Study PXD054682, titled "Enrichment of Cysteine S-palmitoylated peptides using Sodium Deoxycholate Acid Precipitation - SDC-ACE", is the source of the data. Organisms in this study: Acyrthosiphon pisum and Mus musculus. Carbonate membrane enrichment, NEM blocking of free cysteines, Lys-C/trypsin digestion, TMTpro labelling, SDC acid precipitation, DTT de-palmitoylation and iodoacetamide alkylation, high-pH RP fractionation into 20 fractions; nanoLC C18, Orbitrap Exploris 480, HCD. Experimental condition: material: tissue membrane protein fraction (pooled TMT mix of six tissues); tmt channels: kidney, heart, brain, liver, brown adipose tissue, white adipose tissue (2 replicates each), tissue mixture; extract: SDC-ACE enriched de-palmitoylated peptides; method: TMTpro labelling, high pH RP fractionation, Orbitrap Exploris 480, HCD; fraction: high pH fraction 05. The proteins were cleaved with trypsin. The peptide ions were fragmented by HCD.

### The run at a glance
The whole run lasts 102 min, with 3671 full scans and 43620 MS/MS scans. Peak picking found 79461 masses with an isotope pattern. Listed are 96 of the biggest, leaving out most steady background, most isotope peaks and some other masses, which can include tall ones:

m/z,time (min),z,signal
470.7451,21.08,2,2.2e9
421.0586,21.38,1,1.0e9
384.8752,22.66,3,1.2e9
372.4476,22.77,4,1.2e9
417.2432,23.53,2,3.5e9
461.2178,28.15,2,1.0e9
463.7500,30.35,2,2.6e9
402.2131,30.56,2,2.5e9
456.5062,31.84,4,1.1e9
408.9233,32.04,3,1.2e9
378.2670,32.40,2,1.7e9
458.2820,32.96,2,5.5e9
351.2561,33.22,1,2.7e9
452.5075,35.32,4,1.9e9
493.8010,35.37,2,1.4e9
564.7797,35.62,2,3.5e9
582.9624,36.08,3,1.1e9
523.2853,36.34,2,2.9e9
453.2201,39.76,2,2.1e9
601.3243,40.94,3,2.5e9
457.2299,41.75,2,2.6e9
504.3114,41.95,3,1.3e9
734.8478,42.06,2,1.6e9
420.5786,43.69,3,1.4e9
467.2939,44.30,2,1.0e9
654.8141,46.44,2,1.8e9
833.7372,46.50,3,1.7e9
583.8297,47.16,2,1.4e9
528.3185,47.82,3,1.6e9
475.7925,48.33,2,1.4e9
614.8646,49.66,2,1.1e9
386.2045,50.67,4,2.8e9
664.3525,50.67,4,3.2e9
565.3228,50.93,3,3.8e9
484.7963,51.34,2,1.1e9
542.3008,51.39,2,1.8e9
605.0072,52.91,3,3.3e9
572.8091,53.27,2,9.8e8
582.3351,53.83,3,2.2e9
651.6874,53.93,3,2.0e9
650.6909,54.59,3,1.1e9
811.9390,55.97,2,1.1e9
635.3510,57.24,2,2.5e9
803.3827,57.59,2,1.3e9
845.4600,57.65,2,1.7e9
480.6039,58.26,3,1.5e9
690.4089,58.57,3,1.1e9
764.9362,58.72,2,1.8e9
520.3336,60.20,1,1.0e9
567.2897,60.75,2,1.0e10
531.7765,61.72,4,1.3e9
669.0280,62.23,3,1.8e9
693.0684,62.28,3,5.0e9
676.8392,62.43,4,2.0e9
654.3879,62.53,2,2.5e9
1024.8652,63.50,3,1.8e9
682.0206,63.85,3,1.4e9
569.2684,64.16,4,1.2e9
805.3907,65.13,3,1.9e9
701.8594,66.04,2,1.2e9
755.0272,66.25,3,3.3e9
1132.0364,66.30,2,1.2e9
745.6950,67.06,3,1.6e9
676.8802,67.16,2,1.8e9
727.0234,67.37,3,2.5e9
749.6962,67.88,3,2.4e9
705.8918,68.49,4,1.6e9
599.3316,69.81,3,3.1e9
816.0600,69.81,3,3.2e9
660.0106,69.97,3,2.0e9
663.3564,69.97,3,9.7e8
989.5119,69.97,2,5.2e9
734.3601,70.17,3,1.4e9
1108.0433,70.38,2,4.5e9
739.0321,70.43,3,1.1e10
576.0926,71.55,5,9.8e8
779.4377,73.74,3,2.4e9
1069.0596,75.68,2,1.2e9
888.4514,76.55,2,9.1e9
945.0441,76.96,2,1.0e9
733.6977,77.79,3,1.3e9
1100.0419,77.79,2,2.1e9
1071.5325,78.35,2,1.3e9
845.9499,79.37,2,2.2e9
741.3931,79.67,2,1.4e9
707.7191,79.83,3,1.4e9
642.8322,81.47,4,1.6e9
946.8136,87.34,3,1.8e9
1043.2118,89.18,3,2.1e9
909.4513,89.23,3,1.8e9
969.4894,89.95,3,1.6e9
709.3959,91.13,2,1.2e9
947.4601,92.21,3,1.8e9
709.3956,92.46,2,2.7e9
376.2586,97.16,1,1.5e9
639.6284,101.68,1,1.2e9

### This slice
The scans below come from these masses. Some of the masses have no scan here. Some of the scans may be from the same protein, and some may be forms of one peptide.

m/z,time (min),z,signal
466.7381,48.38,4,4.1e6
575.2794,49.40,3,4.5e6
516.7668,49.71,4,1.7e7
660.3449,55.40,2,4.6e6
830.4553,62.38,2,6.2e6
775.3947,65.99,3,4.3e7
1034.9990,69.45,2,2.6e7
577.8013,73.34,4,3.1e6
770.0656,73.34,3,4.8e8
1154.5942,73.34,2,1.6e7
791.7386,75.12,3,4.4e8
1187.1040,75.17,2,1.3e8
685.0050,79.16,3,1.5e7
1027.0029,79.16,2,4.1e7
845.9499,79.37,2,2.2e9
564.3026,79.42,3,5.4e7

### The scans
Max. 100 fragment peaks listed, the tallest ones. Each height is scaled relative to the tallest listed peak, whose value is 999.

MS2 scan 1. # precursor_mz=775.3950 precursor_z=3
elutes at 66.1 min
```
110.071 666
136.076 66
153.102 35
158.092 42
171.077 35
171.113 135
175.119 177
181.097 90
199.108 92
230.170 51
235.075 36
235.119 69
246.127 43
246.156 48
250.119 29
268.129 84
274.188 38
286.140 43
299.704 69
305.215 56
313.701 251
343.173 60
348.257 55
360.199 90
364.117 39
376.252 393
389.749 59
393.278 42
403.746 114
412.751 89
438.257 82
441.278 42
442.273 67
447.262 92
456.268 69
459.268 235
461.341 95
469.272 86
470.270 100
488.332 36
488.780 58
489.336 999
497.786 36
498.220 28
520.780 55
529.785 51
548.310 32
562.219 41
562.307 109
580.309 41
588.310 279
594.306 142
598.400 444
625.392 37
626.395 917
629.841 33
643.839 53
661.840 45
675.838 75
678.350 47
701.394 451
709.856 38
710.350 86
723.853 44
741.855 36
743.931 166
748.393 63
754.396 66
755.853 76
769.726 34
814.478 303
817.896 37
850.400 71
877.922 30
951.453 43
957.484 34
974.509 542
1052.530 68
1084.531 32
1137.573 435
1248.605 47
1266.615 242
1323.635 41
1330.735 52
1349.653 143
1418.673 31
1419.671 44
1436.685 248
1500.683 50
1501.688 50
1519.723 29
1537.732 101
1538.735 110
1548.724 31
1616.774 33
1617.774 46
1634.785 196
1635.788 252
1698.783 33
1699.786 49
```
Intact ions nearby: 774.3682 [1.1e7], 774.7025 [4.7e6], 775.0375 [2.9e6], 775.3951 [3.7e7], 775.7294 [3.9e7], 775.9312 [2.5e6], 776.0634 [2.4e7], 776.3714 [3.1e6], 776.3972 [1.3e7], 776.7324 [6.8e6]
Possible peptides: {"(+304.21)-ALHPTSM(+15.99)EYC(+57.02)IIEVNAR": 0.99}
Peak assignments: H immonium 110.071, Y immonium 136.076, y1-NH3 158.092, internal-PT-CO 171.113, y1 175.119, internal-PT-H2O 181.097, internal-PT 199.108, internal-SM(+15.99) 235.075, internal-HP 235.119, y2 246.156, internal-PTS-H2O 268.129, internal-PTS 286.140, whole tag 305.215, b3++ 313.701, y3-NH3 343.173, a1 348.257, y3 360.199, internal-SM(+15.99)E 364.117, b1 376.252, b5-H2O++ 403.746, b5++ 412.751, b6-H2O++ 447.262, b6++ 456.268, y4 459.268, a2 461.341, b2 489.336, b7-H2O++ 520.780, b7++ 529.785, internal-PTSM(+15.99)E 562.219, y5 588.310, b8++ 594.306, a3 598.400, b3 626.395, b9++ 675.838, y6 701.394, b10++ 755.853, p-NH3+++ 769.726, y7 814.478, y8-NH3 957.484, y8 974.509, y9 1137.573, y10-H2O 1248.605, y10 1266.615, y11-CH4SO 1349.653, y12-CH4SO 1436.685, y12 1500.683, y12 isotope 1501.688, y13-CH4SO 1537.732, y13-CH4SO isotope 1538.735, y14-CH4SO 1634.785, y14-CH4SO isotope 1635.788, y14 1698.783, y14 isotope 1699.786

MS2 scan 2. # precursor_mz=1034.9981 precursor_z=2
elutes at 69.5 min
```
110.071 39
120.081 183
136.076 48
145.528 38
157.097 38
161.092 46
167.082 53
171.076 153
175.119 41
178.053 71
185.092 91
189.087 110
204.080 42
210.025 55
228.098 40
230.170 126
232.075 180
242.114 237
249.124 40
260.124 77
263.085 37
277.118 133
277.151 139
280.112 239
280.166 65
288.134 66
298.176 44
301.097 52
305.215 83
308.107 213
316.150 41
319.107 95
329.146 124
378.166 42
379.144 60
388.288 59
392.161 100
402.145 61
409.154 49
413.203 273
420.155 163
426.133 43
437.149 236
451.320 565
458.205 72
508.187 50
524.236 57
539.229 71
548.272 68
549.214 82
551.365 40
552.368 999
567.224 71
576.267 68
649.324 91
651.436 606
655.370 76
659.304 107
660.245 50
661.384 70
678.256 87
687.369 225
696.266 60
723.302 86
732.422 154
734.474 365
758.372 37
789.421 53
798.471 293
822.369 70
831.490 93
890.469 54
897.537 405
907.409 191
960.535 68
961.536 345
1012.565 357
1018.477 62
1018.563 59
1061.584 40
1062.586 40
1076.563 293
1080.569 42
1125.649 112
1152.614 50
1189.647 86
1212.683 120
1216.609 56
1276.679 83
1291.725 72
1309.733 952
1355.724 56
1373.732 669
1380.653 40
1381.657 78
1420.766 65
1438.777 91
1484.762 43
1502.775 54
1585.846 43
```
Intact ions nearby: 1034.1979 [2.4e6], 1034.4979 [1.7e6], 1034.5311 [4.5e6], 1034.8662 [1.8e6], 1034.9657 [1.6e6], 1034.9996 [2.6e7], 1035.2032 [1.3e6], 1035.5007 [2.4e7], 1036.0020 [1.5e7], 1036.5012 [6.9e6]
Possible peptides: {"TSAC(+57.02)FEPSLDYM(+15.99)VTK(+304.21)": 0.99}
Peak assignments: F immonium 120.081, Y immonium 136.076, internal-PS-CO 157.097, a2 161.092, internal-PS-H2O 167.082, b2-H2O 171.076, internal-PS 185.092, b2 189.087, internal-AC(+57.02)-CO 204.080, internal-AC(+57.02) 232.075, b3-H2O 242.114, internal-FE-CO 249.124, b3 260.124, internal-FE 277.118, internal-C(+57.02)F-CO 280.112, internal-PSL-H2O 280.166, internal-PSL 298.176, internal-SAC(+57.02)-H2O 301.097, whole tag 305.215, internal-C(+57.02)F 308.107, internal-SLD 316.150, internal-SAC(+57.02) 319.107, internal-AC(+57.02)F 379.144, a4 392.161, b4-H2O 402.145, internal-PSLD 413.203, b4 420.155, internal-DYM(+15.99) 426.133, internal-C(+57.02)FE 437.149, y1 451.320, internal-AC(+57.02)FE 508.187, a5 539.229, b5-H2O 549.214, y2 552.368, b5 567.224, internal-PSLDY 576.267, y3 651.436, y9-CH4SO++ 655.370, b6-H2O 678.256, y9++ 687.369, b6 696.266, internal-PSLDYM(+15.99) 723.302, y4-CH4SO 734.474, y4 798.471, y5-CH4SO 897.537, y5 961.536, y6-CH4SO 1012.565, y6 1076.563, y7-CH4SO 1125.649, y7 1189.647, y8-CH4SO 1212.683, y8 1276.679, y9-CH4SO 1309.733, y9-H2O 1355.724, y9 1373.732, y10-CH4SO 1438.777, y10-H2O 1484.762, y10 1502.775, y11-CH4SO 1585.846

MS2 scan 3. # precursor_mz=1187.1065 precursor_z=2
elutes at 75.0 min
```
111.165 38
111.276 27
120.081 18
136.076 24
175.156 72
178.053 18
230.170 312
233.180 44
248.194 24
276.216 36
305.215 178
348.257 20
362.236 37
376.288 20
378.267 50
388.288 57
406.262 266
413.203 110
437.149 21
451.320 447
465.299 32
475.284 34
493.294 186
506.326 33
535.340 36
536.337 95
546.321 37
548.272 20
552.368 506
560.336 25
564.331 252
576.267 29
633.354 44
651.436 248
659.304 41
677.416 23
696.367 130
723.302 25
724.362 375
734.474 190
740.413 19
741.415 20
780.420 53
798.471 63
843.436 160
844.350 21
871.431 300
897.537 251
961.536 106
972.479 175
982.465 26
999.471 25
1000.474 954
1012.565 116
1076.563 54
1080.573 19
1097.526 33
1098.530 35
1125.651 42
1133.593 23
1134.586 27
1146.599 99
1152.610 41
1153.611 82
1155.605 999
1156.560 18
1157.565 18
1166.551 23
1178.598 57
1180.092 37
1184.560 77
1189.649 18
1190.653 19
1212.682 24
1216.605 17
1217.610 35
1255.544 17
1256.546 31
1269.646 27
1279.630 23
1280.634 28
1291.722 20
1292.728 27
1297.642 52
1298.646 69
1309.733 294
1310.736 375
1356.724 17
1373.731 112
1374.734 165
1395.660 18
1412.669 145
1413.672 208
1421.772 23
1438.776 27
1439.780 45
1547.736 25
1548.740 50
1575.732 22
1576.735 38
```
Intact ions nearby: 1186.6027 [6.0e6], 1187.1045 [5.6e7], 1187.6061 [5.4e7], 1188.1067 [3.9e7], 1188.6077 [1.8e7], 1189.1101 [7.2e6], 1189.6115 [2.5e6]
Relative to scan 2, this peptide measures about 304.22 Da heavier. Shared peaks include scan 2's y1, y2, y3, y4, y5, y6, y7 and y9. Moved by the same mass: that scan's b2 to 493.294, b3 to 564.331, b4 to 724.362, b5 to 871.431, b6 to 1000.474.
Possible peptides: {"(+304.21)-TSAC(+57.02)FEPSLDYM(+15.99)VTK(+304.21)": 0.99}
Peak assignments: F immonium 120.081, Y immonium 136.076, whole tag 305.215, a1 378.267, b1 406.262, internal-PSLD 413.203, internal-C(+57.02)FE 437.149, y1 451.320, a2 465.299, b2-H2O 475.284, b2 493.294, y2-NH3 535.340, a3 536.337, b3-H2O 546.321, y2 552.368, b3 564.331, internal-PSLDY 576.267, y3 651.436, a4 696.367, internal-PSLDYM(+15.99) 723.302, b4 724.362, y4-CH4SO 734.474, y4 798.471, a5 843.436, b5 871.431, y5-CH4SO 897.537, y5 961.536, a6 972.479, b6-H2O 982.465, b6 1000.474, y6-CH4SO 1012.565, y6 1076.563, b7 1097.526, b7 isotope 1098.530, y7-CH4SO 1125.651, a8 1156.560, a8 isotope 1157.565, b8-H2O 1166.551, p-NH3++ 1178.598, b8 1184.560, y7 1189.649, y7 isotope 1190.653, y8-CH4SO 1212.682, a9 1269.646, b9-H2O 1279.630, b9-H2O isotope 1280.634, b9 1297.642, b9 isotope 1298.646, y9-CH4SO 1309.733, y9-CH4SO isotope 1310.736, y9 1373.731, y9 isotope 1374.734, b10 1412.669, b10 isotope 1413.672, y10-CH4SO 1438.776, y10-CH4SO isotope 1439.780, a11 1547.736, b11 1575.732, b11 isotope 1576.735

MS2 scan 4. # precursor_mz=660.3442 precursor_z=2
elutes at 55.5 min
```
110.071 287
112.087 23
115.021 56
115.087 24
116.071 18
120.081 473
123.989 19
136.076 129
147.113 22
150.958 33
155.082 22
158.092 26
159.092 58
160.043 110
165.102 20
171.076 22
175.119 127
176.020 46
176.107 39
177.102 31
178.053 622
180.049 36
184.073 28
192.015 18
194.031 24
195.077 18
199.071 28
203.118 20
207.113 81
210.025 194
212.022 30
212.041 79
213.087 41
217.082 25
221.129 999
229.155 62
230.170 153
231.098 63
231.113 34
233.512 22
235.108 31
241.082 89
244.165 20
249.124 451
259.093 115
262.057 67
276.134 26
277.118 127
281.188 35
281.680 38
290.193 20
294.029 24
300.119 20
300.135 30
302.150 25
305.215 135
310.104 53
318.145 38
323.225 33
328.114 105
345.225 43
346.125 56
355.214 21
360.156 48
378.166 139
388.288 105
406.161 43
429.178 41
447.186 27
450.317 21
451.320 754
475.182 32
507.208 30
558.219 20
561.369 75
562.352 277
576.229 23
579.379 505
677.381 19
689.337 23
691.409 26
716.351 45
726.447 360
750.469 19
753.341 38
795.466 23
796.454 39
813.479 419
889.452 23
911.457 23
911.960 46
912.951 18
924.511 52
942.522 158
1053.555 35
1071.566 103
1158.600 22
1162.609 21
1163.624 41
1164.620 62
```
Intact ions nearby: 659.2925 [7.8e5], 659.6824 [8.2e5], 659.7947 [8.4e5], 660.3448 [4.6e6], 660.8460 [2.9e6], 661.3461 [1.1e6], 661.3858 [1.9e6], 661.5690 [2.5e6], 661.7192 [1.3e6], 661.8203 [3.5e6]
Possible peptides: {"TFEESFQK(+304.21)": 0.99}
Peak assignments: F immonium 120.081, internal-ES-H2O 199.071, internal-SF-CO 207.113, internal-ES 217.082, a2 221.129, internal-EE-CO 231.098, b2-H2O 231.113, internal-SF 235.108, internal-EE-H2O 241.082, b2 249.124, internal-EE 259.093, internal-FQ 276.134, internal-FE 277.118, whole tag 305.215, internal-EES-H2O 328.114, internal-EES 346.125, b3-H2O 360.156, b3 378.166, internal-FEE 406.161, y1 451.320, b4 507.208, y2-H2O 561.369, y2-NH3 562.352, b5-H2O 576.229, y2 579.379, y3 726.447, y4-H2O 795.466, y4-NH3 796.454, y4 813.479, y5-H2O 924.511, y5 942.522, y6-H2O 1053.555, y6 1071.566

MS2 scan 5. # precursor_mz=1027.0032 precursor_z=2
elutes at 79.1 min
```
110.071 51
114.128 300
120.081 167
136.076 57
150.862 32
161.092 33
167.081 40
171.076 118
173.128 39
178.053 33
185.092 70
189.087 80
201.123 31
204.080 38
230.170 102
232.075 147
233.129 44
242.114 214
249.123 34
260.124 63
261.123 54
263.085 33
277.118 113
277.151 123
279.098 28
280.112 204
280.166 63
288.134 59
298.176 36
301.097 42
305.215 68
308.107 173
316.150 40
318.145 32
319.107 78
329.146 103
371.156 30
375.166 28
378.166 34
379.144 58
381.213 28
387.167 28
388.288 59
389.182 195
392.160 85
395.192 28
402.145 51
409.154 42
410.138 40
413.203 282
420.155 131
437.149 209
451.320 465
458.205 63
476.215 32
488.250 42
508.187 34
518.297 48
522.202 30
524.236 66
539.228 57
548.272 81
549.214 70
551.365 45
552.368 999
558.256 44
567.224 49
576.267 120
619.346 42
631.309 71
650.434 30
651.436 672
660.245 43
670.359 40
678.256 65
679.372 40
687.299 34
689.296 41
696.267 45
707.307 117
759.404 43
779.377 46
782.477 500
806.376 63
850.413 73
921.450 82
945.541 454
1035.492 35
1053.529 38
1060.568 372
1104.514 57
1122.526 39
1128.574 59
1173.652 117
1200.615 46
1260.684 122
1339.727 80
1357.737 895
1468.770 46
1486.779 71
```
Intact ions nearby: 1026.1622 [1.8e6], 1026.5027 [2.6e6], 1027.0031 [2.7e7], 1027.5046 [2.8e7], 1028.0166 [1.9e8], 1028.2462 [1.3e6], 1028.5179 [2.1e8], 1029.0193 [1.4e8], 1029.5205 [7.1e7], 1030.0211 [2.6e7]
Relative to scan 2, the neutral mass is about 15.99 Da lighter. Shared peaks include scan 2's b2, b3, b4, b5, b6, y1, y2 and y3. Shifted by that mass: scan 2's y4 to 782.477, y5 to 945.541, y6 to 1060.568, y7 to 1173.652, y8 to 1260.684.
Possible peptides: {"TSAC(+57.02)FEPSLDYMVTK(+304.21)": 0.99}
Peak assignments: F immonium 120.081, Y immonium 136.076, a2 161.092, internal-PS-H2O 167.081, b2-H2O 171.076, internal-SL-CO 173.128, internal-PS 185.092, b2 189.087, internal-SL 201.123, internal-AC(+57.02)-CO 204.080, internal-AC(+57.02) 232.075, b3-H2O 242.114, internal-FE-CO 249.123, b3 260.124, internal-FE 277.118, internal-DY 279.098, internal-C(+57.02)F-CO 280.112, internal-PSL-H2O 280.166, internal-PSL 298.176, internal-SAC(+57.02)-H2O 301.097, whole tag 305.215, internal-C(+57.02)F 308.107, internal-SLD 316.150, internal-SAC(+57.02) 319.107, internal-AC(+57.02)F 379.144, a4 392.160, b4-H2O 402.145, internal-DYM 410.138, internal-PSLD 413.203, b4 420.155, internal-C(+57.02)FE 437.149, y1 451.320, internal-AC(+57.02)FE 508.187, a5 539.228, b5-H2O 549.214, y2 552.368, b5 567.224, internal-PSLDY 576.267, y3 651.436, b6-H2O 678.256, y9++ 679.372, b6 696.267, internal-PSLDYM 707.307, y4 782.477, y5 945.541, y6 1060.568, y7 1173.652, y8 1260.684, y9-H2O 1339.727, y9 1357.737, y10-H2O 1468.770, y10 1486.779

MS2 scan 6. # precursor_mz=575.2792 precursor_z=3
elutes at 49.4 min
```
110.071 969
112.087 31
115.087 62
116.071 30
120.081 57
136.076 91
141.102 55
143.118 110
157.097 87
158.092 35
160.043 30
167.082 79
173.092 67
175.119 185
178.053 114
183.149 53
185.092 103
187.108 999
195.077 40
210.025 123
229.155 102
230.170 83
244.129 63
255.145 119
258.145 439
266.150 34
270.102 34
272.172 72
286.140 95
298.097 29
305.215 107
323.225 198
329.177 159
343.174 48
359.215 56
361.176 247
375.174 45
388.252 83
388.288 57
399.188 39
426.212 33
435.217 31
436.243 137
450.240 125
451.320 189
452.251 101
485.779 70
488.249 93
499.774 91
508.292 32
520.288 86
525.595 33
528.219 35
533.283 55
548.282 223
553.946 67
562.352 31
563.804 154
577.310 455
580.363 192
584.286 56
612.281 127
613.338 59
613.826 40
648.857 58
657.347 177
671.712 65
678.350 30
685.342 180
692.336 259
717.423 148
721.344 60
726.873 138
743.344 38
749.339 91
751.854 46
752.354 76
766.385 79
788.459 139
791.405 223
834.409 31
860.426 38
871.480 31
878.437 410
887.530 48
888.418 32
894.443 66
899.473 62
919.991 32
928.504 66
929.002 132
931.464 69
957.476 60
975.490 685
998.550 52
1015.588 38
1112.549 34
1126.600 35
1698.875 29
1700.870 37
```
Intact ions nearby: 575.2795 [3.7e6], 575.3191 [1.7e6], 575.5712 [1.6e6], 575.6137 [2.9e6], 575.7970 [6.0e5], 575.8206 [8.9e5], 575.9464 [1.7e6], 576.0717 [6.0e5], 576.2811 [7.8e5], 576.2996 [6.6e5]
Possible peptides: {"(+304.21)-M(+15.99)C(+57.02)HPSVDGFTPR": 0.99}
Peak assignments: H immonium 110.071, R-NH3 immonium 112.087, F immonium 120.081, y1-NH3 158.092, y1 175.119, y2-NH3 255.145, y2 272.172, whole tag 305.215, b3++ 375.174, internal-PSVD 399.188, b1 452.251, y9++ 488.249, y4 520.288, b2-CH4SO 548.282, p-CH4SO+++ 553.946, y5 577.310, a2 584.286, b2 612.281, b3-CH4SO 685.342, y6 692.336, a3 721.344, b3 749.339, y7 791.405, y8-H2O 860.426, y8 878.437, y9-H2O 957.476, y9 975.490, y10 1112.549

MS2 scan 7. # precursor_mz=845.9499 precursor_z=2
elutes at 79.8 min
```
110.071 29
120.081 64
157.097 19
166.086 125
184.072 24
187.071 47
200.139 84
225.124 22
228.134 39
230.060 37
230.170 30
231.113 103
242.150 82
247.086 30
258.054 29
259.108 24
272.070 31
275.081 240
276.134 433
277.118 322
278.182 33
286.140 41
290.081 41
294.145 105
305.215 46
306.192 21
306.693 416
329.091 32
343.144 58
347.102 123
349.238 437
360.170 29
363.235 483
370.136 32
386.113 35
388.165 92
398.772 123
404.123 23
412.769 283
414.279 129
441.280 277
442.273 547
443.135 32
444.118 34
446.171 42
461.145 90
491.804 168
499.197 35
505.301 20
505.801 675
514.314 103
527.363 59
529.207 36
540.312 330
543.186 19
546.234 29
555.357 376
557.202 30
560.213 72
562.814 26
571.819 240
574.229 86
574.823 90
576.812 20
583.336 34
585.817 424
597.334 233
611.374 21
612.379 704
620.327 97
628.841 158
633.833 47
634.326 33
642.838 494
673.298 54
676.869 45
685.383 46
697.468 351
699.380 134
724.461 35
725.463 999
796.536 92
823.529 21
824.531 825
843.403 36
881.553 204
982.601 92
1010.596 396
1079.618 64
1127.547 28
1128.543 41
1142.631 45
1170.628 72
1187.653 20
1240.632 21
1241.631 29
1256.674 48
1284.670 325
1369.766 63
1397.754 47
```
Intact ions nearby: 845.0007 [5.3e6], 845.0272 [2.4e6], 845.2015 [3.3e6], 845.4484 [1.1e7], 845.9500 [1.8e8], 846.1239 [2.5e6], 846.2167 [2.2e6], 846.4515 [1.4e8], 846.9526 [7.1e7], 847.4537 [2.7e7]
Possible peptides: {"(+304.21)-HLGIVGEC(+57.02)NIQF": 0.99}
Peak assignments: H immonium 110.071, F immonium 120.081, internal-VG 157.097, y1 166.086, internal-GE 187.071, internal-NI-CO 200.139, internal-NI 228.134, internal-IQ 242.150, internal-C(+57.02)N-CO 247.086, internal-EC(+57.02)-H2O 272.070, internal-C(+57.02)N 275.081, y2-H2O 276.134, y2-NH3 277.118, internal-VGE 286.140, internal-EC(+57.02) 290.081, y2 294.145, whole tag 305.215, internal-GEC(+57.02)-H2O 329.091, internal-GEC(+57.02) 347.102, internal-EC(+57.02)N-H2O 386.113, internal-C(+57.02)NI 388.165, internal-EC(+57.02)N 404.123, a1 414.279, b6++ 441.280, b1 442.273, internal-VGEC(+57.02) 446.171, internal-GEC(+57.02)N 461.145, b7++ 505.801, a2 527.363, b2 555.357, b8-H2O++ 576.812, b8++ 585.817, b3 612.379, b9-H2O++ 633.833, b9-NH3++ 634.326, b9++ 642.838, a4 697.468, b10++ 699.380, b4 725.463, a5 796.536, b5 824.531, b6 881.553, a7 982.601, b7 1010.596, a8 1142.631, b8 1170.628, a9 1256.674, b9 1284.670, a10 1369.766, b10 1397.754

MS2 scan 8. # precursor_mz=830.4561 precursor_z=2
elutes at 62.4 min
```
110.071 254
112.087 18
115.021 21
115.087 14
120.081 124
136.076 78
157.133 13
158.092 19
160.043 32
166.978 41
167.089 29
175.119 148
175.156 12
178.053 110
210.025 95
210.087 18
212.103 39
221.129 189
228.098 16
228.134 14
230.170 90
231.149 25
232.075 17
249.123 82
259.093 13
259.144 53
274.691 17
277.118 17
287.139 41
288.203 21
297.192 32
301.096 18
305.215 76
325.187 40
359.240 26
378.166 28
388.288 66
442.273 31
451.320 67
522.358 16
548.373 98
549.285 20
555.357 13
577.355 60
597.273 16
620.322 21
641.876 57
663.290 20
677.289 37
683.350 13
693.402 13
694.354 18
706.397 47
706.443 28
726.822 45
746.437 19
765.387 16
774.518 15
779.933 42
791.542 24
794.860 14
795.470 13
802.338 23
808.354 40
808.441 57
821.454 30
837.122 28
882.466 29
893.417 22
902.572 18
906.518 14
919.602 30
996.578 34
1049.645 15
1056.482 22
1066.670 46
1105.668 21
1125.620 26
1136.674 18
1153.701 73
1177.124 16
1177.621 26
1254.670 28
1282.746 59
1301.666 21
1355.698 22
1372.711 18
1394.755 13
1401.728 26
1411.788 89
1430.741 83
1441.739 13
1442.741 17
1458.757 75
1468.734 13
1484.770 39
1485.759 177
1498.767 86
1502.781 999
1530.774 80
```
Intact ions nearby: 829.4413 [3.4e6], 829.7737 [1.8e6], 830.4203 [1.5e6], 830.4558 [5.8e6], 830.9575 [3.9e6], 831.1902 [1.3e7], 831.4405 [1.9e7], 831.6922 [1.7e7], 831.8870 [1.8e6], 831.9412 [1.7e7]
Against scan 4, the neutral mass is about 340.22 Da heavier. Shared peaks include that scan's b2 and b3. Moved by the same mass: scan 4's y1 to 791.542 (y4 here), y2 to 919.602 (y5 here), y3 to 1066.670 (y6 here), y4 to 1153.701 (y7 here), y5 to 1282.746 (y8 here).
Possible peptides: {"TFEESFQK(+304.21)ALR": 0.99}
Peak assignments: R-NH3 immonium 112.087, F immonium 120.081, y1-NH3 158.092, y1 175.119, a2 221.129, b2 249.123, y2 288.203, whole tag 305.215, y3 359.240, b3 378.166, y7++ 577.355, y8++ 641.876, y9++ 706.397, y4-NH3 774.518, y10++ 779.933, y4 791.542, internal-SFQK(+304.21) 795.470, p-H2O++ 821.454, y5-NH3 902.572, y5 919.602, y6-NH3 1049.645, y6 1066.670, y7-NH3 1136.674, y7 1153.701, y8 1282.746, b8 1301.666, b9 1372.711, y9-NH3 1394.755, y9 1411.788

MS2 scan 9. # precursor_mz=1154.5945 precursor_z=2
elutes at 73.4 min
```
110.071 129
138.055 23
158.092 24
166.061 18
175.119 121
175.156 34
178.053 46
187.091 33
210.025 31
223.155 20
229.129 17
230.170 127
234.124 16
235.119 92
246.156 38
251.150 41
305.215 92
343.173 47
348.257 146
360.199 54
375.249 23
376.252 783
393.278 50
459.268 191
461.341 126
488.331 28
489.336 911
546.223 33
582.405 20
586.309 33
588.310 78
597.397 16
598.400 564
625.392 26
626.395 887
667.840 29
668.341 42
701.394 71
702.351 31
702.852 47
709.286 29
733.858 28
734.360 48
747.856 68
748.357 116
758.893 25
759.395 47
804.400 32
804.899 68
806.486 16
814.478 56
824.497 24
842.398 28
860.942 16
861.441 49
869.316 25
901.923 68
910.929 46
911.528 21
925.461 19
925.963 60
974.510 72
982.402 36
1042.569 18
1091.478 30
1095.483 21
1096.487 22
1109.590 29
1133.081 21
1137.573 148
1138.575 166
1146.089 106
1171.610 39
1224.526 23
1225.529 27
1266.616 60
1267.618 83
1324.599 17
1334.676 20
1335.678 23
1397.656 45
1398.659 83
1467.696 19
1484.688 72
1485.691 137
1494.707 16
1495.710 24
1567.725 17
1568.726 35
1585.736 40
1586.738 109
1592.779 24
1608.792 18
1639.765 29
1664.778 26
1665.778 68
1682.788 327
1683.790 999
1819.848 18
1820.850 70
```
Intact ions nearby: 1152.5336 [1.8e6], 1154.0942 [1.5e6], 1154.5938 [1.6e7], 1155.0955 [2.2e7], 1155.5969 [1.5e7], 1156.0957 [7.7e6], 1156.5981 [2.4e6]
Compared with scan 1, the neutral mass is about 15.99 Da lighter. The peaks in common include scan 1's y3, y4, y5, y6, y7, y8, y9 and y10. Moved by the same mass, divided by the ion's charge: that scan's b8++ to 586.309, b9++ to 667.840, b10++ to 747.856, y12 to 1484.688, y14 to 1682.788.
Possible peptides: {"(+304.21)-ALHPTSMEYC(+57.02)IIEVNAR": 0.99}
Peak assignments: H immonium 110.071, y1-NH3 158.092, y1 175.119, internal-LH-CO 223.155, y2-NH3 229.129, internal-HP 235.119, y2 246.156, internal-LH 251.150, whole tag 305.215, y3-NH3 343.173, a1 348.257, y3 360.199, b1 376.252, y4 459.268, a2 461.341, b2 489.336, internal-PTSME 546.223, b8++ 586.309, y5 588.310, a3 598.400, b3 626.395, b9++ 667.840, b9++ isotope 668.341, y6 701.394, internal-PTSMEY 709.286, b10++ 747.856, b10++ isotope 748.357, b11++ 804.400, b5-H2O 806.486, y7 814.478, b5 824.497, b12++ 860.942, b6 911.528, b13++ 925.461, y8 974.510, b7 1042.569, y9 1137.573, y9 isotope 1138.575, p-NH3++ 1146.089, b8 1171.610, y10 1266.616, y10 isotope 1267.618, b9 1334.676, b9 isotope 1335.678, y11 1397.656, y12 1484.688, b10 1494.707, b10 isotope 1495.710, y13-H2O 1567.725, y13 1585.736, y14-H2O 1664.778, y14 1682.788, y15 1819.848

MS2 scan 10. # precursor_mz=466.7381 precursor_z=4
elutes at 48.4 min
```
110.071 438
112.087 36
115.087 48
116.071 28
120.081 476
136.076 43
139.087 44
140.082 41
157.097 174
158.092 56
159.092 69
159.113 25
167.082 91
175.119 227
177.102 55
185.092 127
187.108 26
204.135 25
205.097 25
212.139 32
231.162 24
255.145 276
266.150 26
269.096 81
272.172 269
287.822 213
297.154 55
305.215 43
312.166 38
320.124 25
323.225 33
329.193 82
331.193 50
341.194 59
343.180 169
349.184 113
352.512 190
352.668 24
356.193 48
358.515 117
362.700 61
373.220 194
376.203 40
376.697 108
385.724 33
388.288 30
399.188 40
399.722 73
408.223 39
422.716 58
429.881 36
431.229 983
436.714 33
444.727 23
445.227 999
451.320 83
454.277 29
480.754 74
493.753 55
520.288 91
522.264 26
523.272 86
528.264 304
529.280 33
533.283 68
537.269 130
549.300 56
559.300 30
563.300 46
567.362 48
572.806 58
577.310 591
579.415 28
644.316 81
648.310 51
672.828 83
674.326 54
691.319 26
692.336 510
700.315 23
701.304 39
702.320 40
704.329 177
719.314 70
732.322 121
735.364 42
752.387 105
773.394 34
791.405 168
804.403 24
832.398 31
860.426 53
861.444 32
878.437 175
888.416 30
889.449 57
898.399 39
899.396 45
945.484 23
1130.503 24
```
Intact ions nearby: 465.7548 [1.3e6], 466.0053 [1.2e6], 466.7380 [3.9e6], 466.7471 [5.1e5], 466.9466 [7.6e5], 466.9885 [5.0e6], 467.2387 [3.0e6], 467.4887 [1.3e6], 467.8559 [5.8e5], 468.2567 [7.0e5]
Relative to scan 6, this peptide measures about 140.11 Da heavier. Shared peaks include scan 6's y1, y2, y4, y5, y6, y7 and y8. Shifted by that mass, divided by the ion's charge: scan 6's b2 to 752.387 (b3 here), b3 to 889.449 (b4 here), b3++ to 445.227 (b4++ here).
Possible peptides: {"(+304.21)-RMC(+57.02)HPSVDGFTPR": 0.99}
Peak assignments: H immonium 110.071, R-NH3 immonium 112.087, F immonium 120.081, internal-PS-CO 157.097, y1-NH3 158.092, internal-SV-CO 159.113, internal-PS-H2O 167.082, y1 175.119, internal-GF-CO 177.102, internal-PS 185.092, internal-SV 187.108, internal-GF 205.097, b1++ 231.162, y2-NH3 255.145, y2 272.172, b4+++ 297.154, whole tag 305.215, internal-DGF 320.124, y3-NH3 356.193, b6+++ 358.515, y3 373.220, b3++ 376.697, internal-PSVD 399.188, b8+++ 429.881, b4-NH3++ 436.714, b4++ 445.227, b5++ 493.753, y4 520.288, b6-H2O++ 528.264, b6++ 537.269, y5-H2O 559.300, y5 577.310, b8++ 644.316, b9++ 672.828, y6-H2O 674.326, y6 692.336, y12++ 702.320, b3-NH3 735.364, b3 752.387, y7-H2O 773.394, y7 791.405, y8-H2O 860.426, y8 878.437, b4 889.449

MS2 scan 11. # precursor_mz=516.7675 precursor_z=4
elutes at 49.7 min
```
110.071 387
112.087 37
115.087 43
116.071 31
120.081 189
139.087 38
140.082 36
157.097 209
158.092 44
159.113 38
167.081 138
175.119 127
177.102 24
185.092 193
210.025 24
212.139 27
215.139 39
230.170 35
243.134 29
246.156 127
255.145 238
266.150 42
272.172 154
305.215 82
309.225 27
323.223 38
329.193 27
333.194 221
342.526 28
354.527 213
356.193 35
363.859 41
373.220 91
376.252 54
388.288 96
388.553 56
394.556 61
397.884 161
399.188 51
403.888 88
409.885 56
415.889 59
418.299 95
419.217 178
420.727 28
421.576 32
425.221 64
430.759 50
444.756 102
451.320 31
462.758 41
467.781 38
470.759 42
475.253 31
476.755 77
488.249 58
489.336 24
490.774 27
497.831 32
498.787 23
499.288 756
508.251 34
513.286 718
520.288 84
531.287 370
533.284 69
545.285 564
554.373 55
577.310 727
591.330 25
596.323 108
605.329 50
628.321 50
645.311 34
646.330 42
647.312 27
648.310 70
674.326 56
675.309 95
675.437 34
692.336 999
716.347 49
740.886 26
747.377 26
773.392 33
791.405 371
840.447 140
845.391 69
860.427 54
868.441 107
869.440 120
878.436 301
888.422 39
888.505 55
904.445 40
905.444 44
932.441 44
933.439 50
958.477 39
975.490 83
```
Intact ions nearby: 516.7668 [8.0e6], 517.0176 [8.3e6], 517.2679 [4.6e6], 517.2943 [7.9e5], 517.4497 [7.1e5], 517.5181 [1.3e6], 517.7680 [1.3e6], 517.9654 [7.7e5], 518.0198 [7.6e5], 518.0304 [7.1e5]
Relative to scan 6, the neutral mass is about 340.23 Da heavier. Recurring here: scan 6's y2, y4, y5, y6, y7, y8, y9 and y9++. Shifted by that mass, divided by the ion's charge: that scan's b3++ to 545.285 (b6++ here).
Possible peptides: {"(+304.21)-ALRM(+15.99)C(+57.02)HPSVDGFTPR": 0.99}
Peak assignments: H immonium 110.071, R-NH3 immonium 112.087, F immonium 120.081, internal-PS-CO 157.097, y1-NH3 158.092, internal-PS-H2O 167.081, y1 175.119, internal-PS 185.092, y2-NH3 255.145, y2 272.172, whole tag 305.215, b3++ 323.223, y3-NH3 356.193, b6+++ 363.859, y3 373.220, b1 376.252, internal-PSVD 399.188, b8+++ 425.221, b5++ 476.755, y9++ 488.249, b2 489.336, y4 520.288, b6++ 545.285, y5 577.310, b8-H2O++ 628.321, y6-H2O 674.326, y6-NH3 675.309, y6 692.336, y7-H2O 773.392, y7 791.405, y8-H2O 860.427, y8 878.436, b5-CH4SO 888.505, y9 975.490

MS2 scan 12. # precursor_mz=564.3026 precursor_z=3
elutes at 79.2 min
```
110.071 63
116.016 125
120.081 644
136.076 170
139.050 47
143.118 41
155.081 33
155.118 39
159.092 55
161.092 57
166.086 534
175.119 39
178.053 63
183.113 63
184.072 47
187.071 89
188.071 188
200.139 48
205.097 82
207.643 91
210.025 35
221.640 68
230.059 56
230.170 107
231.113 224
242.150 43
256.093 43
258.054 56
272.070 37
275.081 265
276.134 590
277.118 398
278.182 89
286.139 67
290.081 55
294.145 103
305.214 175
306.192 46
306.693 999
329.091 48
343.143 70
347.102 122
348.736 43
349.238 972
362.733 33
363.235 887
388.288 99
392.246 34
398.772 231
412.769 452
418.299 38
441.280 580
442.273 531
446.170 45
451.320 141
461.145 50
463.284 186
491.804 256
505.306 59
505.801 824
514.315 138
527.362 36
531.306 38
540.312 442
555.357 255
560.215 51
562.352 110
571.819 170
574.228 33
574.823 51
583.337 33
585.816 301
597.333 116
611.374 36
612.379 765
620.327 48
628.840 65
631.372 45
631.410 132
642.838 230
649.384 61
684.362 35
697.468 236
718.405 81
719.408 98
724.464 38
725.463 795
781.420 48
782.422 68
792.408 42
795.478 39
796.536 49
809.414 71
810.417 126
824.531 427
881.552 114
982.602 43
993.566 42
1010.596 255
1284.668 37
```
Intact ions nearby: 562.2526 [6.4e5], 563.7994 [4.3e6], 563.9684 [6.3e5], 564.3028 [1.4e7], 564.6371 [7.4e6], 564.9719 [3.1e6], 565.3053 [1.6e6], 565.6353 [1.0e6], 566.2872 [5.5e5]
The same neutral mass as scan 7, at another charge. Recurring here: that scan's b6++, b7, b7++, b8++, b9, b9++, y1 and y2.
Possible peptides: {"(+304.21)-HLGIVGEC(+57.02)NIQF": 0.99}
Peak assignments: H immonium 110.071, F immonium 120.081, y1 166.086, internal-GE 187.071, b1++ 221.640, internal-IQ 242.150, internal-EC(+57.02)-H2O 272.070, internal-C(+57.02)N 275.081, y2-H2O 276.134, y2-NH3 277.118, b2++ 278.182, internal-VGE 286.139, internal-EC(+57.02) 290.081, y2 294.145, whole tag 305.214, b3++ 306.693, internal-GEC(+57.02)-H2O 329.091, internal-GEC(+57.02) 347.102, b4++ 363.235, b5++ 412.769, b6++ 441.280, b1 442.273, internal-VGEC(+57.02) 446.170, internal-GEC(+57.02)N 461.145, b7++ 505.801, a2 527.362, b2 555.357, b8++ 585.816, b3 612.379, b9++ 642.838, a4 697.468, b4 725.463, a5 796.536, b5 824.531, b6 881.552, a7 982.602, b7 1010.596, b9 1284.668

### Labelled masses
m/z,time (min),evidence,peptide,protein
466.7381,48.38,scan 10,(+304.21)-RMC(+57.02)HPSVDGFTPR,Cps1
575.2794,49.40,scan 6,(+304.21)-M(+15.99)C(+57.02)HPSVDGFTPR,Cps1
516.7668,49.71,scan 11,(+304.21)-ALRM(+15.99)C(+57.02)HPSVDGFTPR,Cps1
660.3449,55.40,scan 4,TFEESFQK(+304.21),Cps1
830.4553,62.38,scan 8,TFEESFQK(+304.21)ALR,Cps1
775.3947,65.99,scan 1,(+304.21)-ALHPTSM(+15.99)EYC(+57.02)IIEVNAR,Cps1
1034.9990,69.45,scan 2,TSAC(+57.02)FEPSLDYM(+15.99)VTK(+304.21),Cps1
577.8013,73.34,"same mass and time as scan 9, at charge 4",(+304.21)-ALHPTSMEYC(+57.02)IIEVNAR,Cps1
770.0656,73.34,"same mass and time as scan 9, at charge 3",(+304.21)-ALHPTSMEYC(+57.02)IIEVNAR,Cps1
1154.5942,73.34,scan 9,(+304.21)-ALHPTSMEYC(+57.02)IIEVNAR,Cps1
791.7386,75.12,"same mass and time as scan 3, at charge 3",(+304.21)-TSAC(+57.02)FEPSLDYM(+15.99)VTK(+304.21),Cps1
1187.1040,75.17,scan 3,(+304.21)-TSAC(+57.02)FEPSLDYM(+15.99)VTK(+304.21),Cps1
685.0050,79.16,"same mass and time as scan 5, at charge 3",TSAC(+57.02)FEPSLDYMVTK(+304.21),Cps1
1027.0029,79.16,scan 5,TSAC(+57.02)FEPSLDYMVTK(+304.21),Cps1
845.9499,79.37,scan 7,(+304.21)-HLGIVGEC(+57.02)NIQF,Cps1
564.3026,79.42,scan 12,(+304.21)-HLGIVGEC(+57.02)NIQF,Cps1

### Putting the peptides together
- Scans 1, 2, 3, 4, 5, 6, 7, 8, 9, 10, 11 and 12: 8 peptides of Carbamoyl-phosphate synthase [ammonia], mitochondrial (Cps1, Q8C196). These scans cover residues 690-718, 758-772 and 804-826 of its 1500 residues.